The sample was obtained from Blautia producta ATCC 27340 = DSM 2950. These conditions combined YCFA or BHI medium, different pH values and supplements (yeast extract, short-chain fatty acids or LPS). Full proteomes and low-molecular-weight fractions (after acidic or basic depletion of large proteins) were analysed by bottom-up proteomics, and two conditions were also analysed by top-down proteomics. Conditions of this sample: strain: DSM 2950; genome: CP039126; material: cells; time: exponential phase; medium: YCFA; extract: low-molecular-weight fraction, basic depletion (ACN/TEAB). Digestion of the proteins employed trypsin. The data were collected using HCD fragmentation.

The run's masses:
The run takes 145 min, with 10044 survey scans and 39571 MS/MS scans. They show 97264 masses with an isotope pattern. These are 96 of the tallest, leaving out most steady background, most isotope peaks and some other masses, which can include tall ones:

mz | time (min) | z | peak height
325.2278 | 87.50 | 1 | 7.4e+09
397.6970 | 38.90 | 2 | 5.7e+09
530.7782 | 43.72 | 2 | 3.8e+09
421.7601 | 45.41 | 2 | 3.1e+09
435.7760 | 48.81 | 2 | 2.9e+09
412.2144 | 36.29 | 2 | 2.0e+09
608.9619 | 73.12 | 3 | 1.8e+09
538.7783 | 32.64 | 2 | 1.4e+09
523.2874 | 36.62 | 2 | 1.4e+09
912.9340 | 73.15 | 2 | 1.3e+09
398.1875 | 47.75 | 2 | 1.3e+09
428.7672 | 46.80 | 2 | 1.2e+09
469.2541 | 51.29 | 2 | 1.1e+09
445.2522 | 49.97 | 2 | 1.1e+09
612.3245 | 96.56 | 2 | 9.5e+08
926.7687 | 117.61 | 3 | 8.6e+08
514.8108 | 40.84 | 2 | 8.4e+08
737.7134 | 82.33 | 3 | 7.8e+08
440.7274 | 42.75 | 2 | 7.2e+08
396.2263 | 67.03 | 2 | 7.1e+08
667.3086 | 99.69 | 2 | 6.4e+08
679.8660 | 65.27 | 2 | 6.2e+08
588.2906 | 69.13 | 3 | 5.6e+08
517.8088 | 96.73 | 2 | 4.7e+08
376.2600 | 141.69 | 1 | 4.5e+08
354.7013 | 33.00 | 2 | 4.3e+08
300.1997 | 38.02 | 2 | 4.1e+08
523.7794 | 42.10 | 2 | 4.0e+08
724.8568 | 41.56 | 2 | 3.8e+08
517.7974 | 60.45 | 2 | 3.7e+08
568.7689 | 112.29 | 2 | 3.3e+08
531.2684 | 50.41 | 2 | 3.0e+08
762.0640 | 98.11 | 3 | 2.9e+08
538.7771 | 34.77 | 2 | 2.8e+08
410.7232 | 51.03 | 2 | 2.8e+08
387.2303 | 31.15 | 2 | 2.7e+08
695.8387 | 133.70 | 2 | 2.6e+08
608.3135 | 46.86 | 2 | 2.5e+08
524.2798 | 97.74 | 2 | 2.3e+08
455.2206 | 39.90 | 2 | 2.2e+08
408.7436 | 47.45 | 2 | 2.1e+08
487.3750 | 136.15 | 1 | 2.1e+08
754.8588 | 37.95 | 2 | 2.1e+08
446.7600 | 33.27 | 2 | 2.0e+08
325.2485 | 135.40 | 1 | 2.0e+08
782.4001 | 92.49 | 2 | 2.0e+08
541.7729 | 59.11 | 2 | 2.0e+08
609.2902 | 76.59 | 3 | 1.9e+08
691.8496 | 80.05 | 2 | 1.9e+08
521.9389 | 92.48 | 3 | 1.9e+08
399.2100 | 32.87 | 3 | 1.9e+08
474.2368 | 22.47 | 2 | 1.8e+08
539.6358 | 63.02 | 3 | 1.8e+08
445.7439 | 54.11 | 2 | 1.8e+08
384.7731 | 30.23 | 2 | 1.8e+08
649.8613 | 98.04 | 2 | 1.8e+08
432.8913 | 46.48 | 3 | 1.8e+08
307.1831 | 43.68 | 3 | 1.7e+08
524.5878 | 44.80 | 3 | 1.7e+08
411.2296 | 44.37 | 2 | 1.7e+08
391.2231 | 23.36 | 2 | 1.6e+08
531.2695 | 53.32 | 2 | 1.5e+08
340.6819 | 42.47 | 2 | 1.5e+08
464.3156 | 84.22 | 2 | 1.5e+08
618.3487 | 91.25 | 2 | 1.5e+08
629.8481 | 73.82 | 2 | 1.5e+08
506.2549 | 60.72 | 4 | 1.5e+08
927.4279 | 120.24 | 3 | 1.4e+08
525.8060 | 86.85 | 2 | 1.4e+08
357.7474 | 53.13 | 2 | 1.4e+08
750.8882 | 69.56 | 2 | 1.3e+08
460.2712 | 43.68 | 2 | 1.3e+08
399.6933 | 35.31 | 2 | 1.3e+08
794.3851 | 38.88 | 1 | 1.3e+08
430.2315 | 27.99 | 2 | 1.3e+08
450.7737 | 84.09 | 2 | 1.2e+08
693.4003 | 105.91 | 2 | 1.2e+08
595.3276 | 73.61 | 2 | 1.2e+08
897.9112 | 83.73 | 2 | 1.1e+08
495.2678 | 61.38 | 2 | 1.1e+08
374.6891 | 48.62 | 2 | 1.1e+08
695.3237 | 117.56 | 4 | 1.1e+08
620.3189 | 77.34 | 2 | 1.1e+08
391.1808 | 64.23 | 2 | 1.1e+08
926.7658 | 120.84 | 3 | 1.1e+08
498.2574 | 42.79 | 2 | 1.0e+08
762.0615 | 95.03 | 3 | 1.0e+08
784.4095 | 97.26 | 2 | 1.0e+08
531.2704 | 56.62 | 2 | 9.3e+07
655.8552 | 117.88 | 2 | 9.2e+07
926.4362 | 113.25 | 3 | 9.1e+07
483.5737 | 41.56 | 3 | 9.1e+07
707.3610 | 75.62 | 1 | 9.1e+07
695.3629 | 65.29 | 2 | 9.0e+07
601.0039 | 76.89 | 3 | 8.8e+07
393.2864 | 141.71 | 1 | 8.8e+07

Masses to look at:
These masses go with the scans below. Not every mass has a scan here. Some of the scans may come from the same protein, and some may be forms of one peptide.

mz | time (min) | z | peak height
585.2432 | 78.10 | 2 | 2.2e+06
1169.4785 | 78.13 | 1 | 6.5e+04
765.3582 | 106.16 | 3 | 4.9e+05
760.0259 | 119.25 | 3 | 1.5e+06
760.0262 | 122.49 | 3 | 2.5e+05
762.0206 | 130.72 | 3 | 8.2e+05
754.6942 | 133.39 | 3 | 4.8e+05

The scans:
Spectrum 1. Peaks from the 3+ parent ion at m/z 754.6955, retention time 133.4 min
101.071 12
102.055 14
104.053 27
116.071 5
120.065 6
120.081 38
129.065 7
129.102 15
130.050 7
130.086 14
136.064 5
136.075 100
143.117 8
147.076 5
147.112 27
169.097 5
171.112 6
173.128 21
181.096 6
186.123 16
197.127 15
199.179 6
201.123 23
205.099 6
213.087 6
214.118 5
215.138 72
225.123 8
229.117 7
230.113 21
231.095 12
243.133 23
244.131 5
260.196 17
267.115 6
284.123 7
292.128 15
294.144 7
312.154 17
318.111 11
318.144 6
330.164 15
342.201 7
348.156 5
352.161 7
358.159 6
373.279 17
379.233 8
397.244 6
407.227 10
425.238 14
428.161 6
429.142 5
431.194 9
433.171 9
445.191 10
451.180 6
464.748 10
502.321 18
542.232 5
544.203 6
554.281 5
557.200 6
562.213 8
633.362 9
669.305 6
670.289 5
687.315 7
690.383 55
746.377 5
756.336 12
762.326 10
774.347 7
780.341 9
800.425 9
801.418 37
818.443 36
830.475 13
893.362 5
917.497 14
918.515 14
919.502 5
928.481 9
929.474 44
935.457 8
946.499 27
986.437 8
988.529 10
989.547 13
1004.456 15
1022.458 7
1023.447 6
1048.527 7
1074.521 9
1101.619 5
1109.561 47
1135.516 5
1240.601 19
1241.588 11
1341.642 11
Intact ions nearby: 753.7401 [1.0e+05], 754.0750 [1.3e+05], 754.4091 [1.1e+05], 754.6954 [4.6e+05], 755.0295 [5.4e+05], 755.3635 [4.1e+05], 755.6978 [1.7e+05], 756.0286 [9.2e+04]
Fragment annotation: 147.112 = y1 +K | 260.196 = y2 +L | 373.279 = y3 +L | 502.321 = y4 +E | 633.362 = y5 +M | 690.383 = y6 +G | 818.443 = y7 +Q | 946.499 = y8 +Q | 1109.561 = y9 +Y | 1240.601 = y10 +M | 1341.642 = y11 +T | 243.133 = b2 +EI | 330.164 = b3 +S | 687.315 = b6 +LED | 774.347 = b7 +S | 1022.458 = b9 +FT | 129.102 = y1-H2O | 130.086 = y1-NH3 | 800.425 = y7-H2O | 801.418 = y7-NH3 | 928.481 = y8-H2O | 929.474 = y8-NH3 | 464.748 = y8-H2O++ | 225.123 = b2-H2O | 312.154 = b3-H2O | 425.238 = b4-H2O | 554.281 = b5-H2O | 669.305 = b6-H2O | 756.336 = b7-H2O | 1004.456 = b9-H2O | 102.055 = a1 | 215.138 = a2 | 173.128 = internal IS-CO | 201.123 = internal IS | 292.128 = internal YQ | 318.111 = internal GME | 358.159 = internal LED | 431.194 = internal GMEL | 445.191 = internal SLED | 451.180 = internal DSFT | 101.071 = imm(Q) | 104.053 = imm(M) | 120.081 = imm(F) | 136.075 = imm(Y)
Top hit: EISLEDSFTMYQQGMELLK
Match confidence: 99%
From: Exodeoxyribonuclease 7 small subunit (xseB, A0ABX6JFU4)

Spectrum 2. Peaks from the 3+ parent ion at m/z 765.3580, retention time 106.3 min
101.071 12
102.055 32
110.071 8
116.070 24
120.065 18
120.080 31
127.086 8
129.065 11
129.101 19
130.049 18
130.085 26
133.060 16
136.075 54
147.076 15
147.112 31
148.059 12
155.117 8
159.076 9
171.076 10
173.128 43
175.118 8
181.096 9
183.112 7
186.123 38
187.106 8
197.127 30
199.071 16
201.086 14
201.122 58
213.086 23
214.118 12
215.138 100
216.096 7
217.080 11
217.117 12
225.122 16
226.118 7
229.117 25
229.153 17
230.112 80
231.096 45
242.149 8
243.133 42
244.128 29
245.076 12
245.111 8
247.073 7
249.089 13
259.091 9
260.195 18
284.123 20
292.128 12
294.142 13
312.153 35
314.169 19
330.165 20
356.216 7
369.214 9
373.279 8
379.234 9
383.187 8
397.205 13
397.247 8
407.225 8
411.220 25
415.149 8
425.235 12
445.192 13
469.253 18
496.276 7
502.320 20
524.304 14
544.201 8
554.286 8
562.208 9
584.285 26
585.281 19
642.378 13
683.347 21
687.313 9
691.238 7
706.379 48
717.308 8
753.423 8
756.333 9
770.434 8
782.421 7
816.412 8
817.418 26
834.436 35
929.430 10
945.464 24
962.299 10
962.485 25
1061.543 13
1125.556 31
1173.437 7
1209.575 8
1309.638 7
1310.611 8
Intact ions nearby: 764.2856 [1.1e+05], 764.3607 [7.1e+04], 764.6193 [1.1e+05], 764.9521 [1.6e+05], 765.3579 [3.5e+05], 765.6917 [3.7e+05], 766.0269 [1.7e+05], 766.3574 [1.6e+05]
Relative to scan 1, this peptide measures about 31.99 Da heavier. Recurring here: scan 1's b2, b3, b6, y1, y2, y3 and y4.
Fragment annotation: 147.112 = y1 +K | 260.195 = y2 +L | 373.279 = y3 +L | 502.320 = y4 +E | 706.379 = y6 +GM(+15.99) | 834.436 = y7 +Q | 962.485 = y8 +Q | 1125.556 = y9 +Y | 243.133 = b2 +EI | 330.165 = b3 +S | 687.313 = b6 +LED | 129.101 = y1-H2O | 130.085 = y1-NH3 | 642.378 = y6-CH4SO | 770.434 = y7-CH4SO | 945.464 = y8-NH3 | 1309.638 = y11-CH4SO | 225.122 = b2-H2O | 312.153 = b3-H2O | 425.235 = b4-H2O | 756.333 = b7-H2O | 102.055 = a1 | 215.138 = a2 | 356.216 = internal ELL | 445.192 = internal SLED | 101.071 = imm(Q) | 120.080 = imm(F) | 136.075 = imm(Y)
Top hit: EISLEDSFTM(+15.99)YQQGM(+15.99)ELLK
Match confidence: 99%
From: Exodeoxyribonuclease 7 small subunit (xseB, A0ABX6JFU4)

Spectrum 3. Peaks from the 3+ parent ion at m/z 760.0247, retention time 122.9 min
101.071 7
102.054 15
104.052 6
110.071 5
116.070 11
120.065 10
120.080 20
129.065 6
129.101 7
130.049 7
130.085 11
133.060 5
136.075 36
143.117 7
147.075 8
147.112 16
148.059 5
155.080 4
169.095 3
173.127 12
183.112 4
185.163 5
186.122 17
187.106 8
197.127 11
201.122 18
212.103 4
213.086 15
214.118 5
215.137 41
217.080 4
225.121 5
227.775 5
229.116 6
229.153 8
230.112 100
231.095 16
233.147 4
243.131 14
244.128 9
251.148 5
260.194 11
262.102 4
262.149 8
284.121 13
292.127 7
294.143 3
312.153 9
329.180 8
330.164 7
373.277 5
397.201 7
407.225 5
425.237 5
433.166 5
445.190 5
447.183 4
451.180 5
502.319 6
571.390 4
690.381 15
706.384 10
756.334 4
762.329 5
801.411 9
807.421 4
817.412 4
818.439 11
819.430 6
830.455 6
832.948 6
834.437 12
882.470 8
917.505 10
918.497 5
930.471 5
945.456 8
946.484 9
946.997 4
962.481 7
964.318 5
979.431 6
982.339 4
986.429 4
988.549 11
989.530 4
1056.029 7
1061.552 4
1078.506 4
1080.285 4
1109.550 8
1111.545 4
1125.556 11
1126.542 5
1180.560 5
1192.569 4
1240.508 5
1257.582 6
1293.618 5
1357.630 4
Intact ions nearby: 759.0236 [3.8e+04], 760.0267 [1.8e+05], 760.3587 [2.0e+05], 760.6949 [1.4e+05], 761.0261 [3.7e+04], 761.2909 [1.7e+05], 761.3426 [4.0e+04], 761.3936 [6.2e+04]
Relative to scan 2, the neutral mass is about 16.00 Da lighter. Shared peaks include scan 2's b2, b3, y1, y2, y3 and y4. Shifted by that mass: that scan's y6 to 690.381, y7 to 818.439, y8 to 946.484, y9 to 1109.550.
Fragment annotation: 147.112 = y1 +K | 260.194 = y2 +L | 373.277 = y3 +L | 502.319 = y4 +E | 690.381 = y6 +GM | 818.439 = y7 +Q | 946.484 = y8 +Q | 1109.550 = y9 +Y | 1357.630 = y11 +TM(+15.99) | 243.131 = b2 +EI | 330.164 = b3 +S | 129.101 = y1-H2O | 130.085 = y1-NH3 | 801.411 = y7-NH3 | 225.121 = b2-H2O | 312.153 = b3-H2O | 425.237 = b4-H2O | 756.334 = b7-H2O | 102.054 = a1 | 215.137 = a2 | 445.190 = internal SLED | 451.180 = internal DSFT | 101.071 = imm(Q) | 104.052 = imm(M) | 120.080 = imm(F) | 136.075 = imm(Y)
Top hit: EISLEDSFTM(+15.99)YQQGMELLK
Match confidence: 90%
Competing matches: EISLEDSFTMYQQGM(+15.99)ELLK (prob. 5%)
From: Exodeoxyribonuclease 7 small subunit (xseB, A0ABX6JFU4)

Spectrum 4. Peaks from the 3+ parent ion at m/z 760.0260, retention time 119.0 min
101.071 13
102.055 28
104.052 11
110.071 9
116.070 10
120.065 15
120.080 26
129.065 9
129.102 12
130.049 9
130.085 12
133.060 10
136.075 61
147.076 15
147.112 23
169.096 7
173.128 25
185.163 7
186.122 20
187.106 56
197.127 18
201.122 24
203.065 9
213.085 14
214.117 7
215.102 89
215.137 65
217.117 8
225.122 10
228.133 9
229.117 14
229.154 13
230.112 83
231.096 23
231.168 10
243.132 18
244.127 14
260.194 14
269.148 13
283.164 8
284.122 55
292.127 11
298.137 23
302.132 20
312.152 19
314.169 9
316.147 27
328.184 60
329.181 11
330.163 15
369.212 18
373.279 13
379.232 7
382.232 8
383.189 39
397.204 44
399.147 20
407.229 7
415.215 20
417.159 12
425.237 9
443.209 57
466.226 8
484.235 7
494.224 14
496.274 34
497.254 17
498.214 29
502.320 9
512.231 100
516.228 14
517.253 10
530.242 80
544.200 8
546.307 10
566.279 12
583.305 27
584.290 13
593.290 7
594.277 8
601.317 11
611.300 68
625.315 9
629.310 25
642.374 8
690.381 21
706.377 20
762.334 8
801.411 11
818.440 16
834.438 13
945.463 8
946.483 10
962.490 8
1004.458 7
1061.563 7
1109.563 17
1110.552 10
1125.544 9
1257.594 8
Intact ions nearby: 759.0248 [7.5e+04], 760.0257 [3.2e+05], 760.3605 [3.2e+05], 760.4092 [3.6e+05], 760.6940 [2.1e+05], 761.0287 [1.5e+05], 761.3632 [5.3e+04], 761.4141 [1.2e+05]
The same precursor as scan 3, but 4 min earlier. Recurring here: scan 3's b3, y1, y2, y3, y4, y6, y7 and y9.
Fragment annotation: 147.112 = y1 +K | 260.194 = y2 +L | 373.279 = y3 +L | 502.320 = y4 +E | 690.381 = y6 +GM | 818.440 = y7 +Q | 1109.563 = y9 +YQ | 243.132 = b2 +EI | 330.163 = b3 +S | 129.102 = y1-H2O | 130.085 = y1-NH3 | 801.411 = y7-NH3 | 225.122 = b2-H2O | 312.152 = b3-H2O | 425.237 = b4-H2O | 1004.458 = b9-H2O | 102.055 = a1 | 215.137 = a2 | 101.071 = imm(Q) | 104.052 = imm(M) | 120.080 = imm(F) | 136.075 = imm(Y)
Top hit: EISLEDSFTM(+15.99)YQQGMELLK
Match confidence: 75%
Competing matches: EISLEDSFTMYQQGM(+15.99)ELLK (prob. 25%)
From: Exodeoxyribonuclease 7 small subunit (xseB, A0ABX6JFU4)

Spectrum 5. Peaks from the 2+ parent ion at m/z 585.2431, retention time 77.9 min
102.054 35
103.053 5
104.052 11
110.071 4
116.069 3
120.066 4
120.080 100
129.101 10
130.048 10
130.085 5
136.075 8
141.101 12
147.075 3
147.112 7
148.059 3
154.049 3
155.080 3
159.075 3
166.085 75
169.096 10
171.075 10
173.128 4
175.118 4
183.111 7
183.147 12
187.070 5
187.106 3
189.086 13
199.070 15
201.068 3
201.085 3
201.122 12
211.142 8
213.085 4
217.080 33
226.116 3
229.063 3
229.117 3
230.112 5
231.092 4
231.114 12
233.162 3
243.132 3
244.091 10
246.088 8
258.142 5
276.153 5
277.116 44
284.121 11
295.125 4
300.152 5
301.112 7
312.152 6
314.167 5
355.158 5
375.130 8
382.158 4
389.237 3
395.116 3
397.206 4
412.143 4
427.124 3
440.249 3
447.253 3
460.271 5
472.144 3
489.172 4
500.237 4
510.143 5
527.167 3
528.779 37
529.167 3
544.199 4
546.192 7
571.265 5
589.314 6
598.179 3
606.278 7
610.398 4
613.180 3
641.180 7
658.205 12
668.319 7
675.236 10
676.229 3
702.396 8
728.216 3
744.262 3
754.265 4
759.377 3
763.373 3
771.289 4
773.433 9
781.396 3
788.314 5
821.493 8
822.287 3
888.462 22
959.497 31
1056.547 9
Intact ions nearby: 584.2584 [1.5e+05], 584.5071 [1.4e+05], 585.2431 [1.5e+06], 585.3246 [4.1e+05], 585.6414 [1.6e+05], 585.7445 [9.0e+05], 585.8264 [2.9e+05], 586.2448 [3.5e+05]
Fragment annotation: 166.085 = y1 +F | 295.125 = y2 +E | 382.158 = y3 +S | 246.088 = b2 +MN | 375.130 = b3 +E | 489.172 = b4 +N | 546.192 = b5 +G | 675.236 = b6 +E | 788.314 = b7 +L | 277.116 = y2-H2O | 606.278 = y5-H2O | 229.063 = b2-NH3 | 472.144 = b4-NH3 | 529.167 = b5-NH3 | 658.205 = b6-NH3 | 771.289 = b7-NH3 | 300.152 = internal GEL | 301.112 = internal ENG | 102.054 = imm(E) | 104.052 = imm(M) | 120.080 = imm(F)
Top hit: MNENGELSEF
Match confidence: 98%
From: Exodeoxyribonuclease 7 small subunit (xseB, A0ABX6JFU4)

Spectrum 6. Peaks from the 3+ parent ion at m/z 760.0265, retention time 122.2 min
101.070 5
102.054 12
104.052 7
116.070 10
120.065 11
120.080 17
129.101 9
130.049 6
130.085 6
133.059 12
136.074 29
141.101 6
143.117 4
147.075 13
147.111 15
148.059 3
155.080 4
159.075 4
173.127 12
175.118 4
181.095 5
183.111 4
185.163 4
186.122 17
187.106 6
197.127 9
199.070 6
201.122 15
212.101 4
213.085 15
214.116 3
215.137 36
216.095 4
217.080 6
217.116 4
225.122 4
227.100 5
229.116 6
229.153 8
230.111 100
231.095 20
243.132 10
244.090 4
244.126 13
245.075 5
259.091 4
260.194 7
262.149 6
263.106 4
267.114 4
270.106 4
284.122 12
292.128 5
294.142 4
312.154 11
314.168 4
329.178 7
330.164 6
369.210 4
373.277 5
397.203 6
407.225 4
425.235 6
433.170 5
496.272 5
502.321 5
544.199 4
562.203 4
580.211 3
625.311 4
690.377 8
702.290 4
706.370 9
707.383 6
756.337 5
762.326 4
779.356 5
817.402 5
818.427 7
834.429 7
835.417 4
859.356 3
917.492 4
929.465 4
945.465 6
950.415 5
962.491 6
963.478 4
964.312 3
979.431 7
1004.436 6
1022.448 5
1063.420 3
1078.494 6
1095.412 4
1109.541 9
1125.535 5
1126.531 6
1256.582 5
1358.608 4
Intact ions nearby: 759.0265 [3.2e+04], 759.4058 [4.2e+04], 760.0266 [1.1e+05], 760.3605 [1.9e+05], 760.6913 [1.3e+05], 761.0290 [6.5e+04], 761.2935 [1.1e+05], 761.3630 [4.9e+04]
The same precursor as scan 3. A modification may sit on another residue here, which would move the fragments between the two sites. Shared peaks include that scan's b2, b3, y1, y2, y3 and y4.
Fragment annotation: 147.111 = y1 +K | 260.194 = y2 +L | 373.277 = y3 +L | 502.321 = y4 +E | 706.370 = y6 +GM(+15.99) | 834.429 = y7 +Q | 962.491 = y8 +Q | 1125.535 = y9 +Y | 1256.582 = y10 +M | 243.132 = b2 +EI | 330.164 = b3 +S | 1022.448 = b9 | 129.101 = y1-H2O | 130.085 = y1-NH3 | 817.402 = y7-NH3 | 945.465 = y8-NH3 | 225.122 = b2-H2O | 312.154 = b3-H2O | 425.235 = b4-H2O | 756.337 = b7-H2O | 1004.436 = b9-H2O | 102.054 = a1 | 215.137 = a2 | 101.070 = imm(Q) | 104.052 = imm(M) | 120.080 = imm(F) | 136.074 = imm(Y) | 1126.531 = y9 iso1
Top hit: EISLEDSFTMYQQGM(+15.99)ELLK
Match confidence: 99%
From: Exodeoxyribonuclease 7 small subunit (xseB, A0ABX6JFU4)

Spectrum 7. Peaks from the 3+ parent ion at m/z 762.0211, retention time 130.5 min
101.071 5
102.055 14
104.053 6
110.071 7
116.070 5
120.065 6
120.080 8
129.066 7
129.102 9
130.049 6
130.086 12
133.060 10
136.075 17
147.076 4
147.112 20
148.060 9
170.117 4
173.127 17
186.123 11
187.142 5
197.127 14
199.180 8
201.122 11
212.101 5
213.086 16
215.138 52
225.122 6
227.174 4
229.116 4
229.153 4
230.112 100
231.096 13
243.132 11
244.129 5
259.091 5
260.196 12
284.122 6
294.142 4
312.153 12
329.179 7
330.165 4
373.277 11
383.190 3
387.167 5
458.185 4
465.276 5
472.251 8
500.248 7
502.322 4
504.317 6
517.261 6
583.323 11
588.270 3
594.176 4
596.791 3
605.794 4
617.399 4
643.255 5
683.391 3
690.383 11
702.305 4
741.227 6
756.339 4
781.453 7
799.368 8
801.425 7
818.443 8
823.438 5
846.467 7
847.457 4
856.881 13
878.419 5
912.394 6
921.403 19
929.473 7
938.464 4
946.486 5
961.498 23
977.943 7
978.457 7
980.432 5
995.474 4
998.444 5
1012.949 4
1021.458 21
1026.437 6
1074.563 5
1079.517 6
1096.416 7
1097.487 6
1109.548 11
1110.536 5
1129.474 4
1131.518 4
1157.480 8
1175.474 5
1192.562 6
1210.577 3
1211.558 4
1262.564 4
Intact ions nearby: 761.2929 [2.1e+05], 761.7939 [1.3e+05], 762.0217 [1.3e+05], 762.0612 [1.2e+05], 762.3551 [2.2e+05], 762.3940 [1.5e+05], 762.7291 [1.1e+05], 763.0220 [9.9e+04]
Fragment annotation: -
Top hit: unidentified

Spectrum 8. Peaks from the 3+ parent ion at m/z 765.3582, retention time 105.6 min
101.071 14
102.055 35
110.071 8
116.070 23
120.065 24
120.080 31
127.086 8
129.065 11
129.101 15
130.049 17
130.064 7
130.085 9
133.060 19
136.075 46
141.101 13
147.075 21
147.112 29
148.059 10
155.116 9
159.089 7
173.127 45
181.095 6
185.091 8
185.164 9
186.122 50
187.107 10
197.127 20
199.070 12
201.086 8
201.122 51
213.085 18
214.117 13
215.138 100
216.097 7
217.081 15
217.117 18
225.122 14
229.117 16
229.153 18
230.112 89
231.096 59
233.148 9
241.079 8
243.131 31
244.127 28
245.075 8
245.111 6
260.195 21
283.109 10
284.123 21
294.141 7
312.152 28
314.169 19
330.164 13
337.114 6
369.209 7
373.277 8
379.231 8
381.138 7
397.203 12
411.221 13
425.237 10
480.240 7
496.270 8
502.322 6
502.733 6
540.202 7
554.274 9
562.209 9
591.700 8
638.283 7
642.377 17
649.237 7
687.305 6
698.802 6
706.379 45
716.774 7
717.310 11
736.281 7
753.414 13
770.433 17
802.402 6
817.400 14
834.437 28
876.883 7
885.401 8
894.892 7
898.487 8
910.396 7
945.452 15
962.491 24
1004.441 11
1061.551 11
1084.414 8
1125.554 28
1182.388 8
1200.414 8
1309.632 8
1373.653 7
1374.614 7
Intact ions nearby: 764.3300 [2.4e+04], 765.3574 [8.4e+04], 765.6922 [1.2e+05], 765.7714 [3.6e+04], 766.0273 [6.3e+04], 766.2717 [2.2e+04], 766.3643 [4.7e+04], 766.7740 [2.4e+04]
The same precursor as scan 2. Recurring here: scan 2's y1, y2, y3, y4, y6, y7, y8 and y9.
Fragment annotation: 147.112 = y1 +K | 260.195 = y2 +L | 373.277 = y3 +L | 502.322 = y4 +E | 706.379 = y6 +GM(+15.99) | 834.437 = y7 +Q | 962.491 = y8 +Q | 1125.554 = y9 +Y | 1373.653 = y11 +TM(+15.99) | 243.131 = b2 +EI | 330.164 = b3 +S | 687.305 = b6 +LED | 129.101 = y1-H2O | 130.085 = y1-NH3 | 642.377 = y6-CH4SO | 770.433 = y7-CH4SO | 817.400 = y7-NH3 | 945.452 = y8-NH3 | 1061.551 = y9-CH4SO | 1309.632 = y11-CH4SO | 225.122 = b2-H2O | 312.152 = b3-H2O | 425.237 = b4-H2O | 554.274 = b5-H2O | 1004.441 = b9-H2O | 102.055 = a1 | 215.138 = a2 | 101.071 = imm(Q) | 120.080 = imm(F) | 136.075 = imm(Y)
Top hit: EISLEDSFTM(+15.99)YQQGM(+15.99)ELLK
Match confidence: 99%
From: Exodeoxyribonuclease 7 small subunit (xseB, A0ABX6JFU4)

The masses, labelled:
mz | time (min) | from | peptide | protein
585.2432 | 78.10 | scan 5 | MNENGELSEF | xseB
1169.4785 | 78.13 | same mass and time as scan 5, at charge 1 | MNENGELSEF | xseB
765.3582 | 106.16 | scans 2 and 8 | EISLEDSFTM(+15.99)YQQGM(+15.99)ELLK | xseB
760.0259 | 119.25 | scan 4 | EISLEDSFTM(+15.99)YQQGMELLK (site uncertain) | xseB
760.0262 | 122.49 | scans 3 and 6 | EISLEDSFTMYQQGM(+15.99)ELLK | xseB
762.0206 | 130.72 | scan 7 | no label | -
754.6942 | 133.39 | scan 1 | EISLEDSFTMYQQGMELLK | xseB

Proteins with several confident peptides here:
- Scans 1, 2, 3, 4, 5, 6 and 8: 2 peptides of Exodeoxyribonuclease 7 small subunit (xseB, A0ABX6JFU4). These scans cover residues 30-48 and 64-73 of its 73 residues.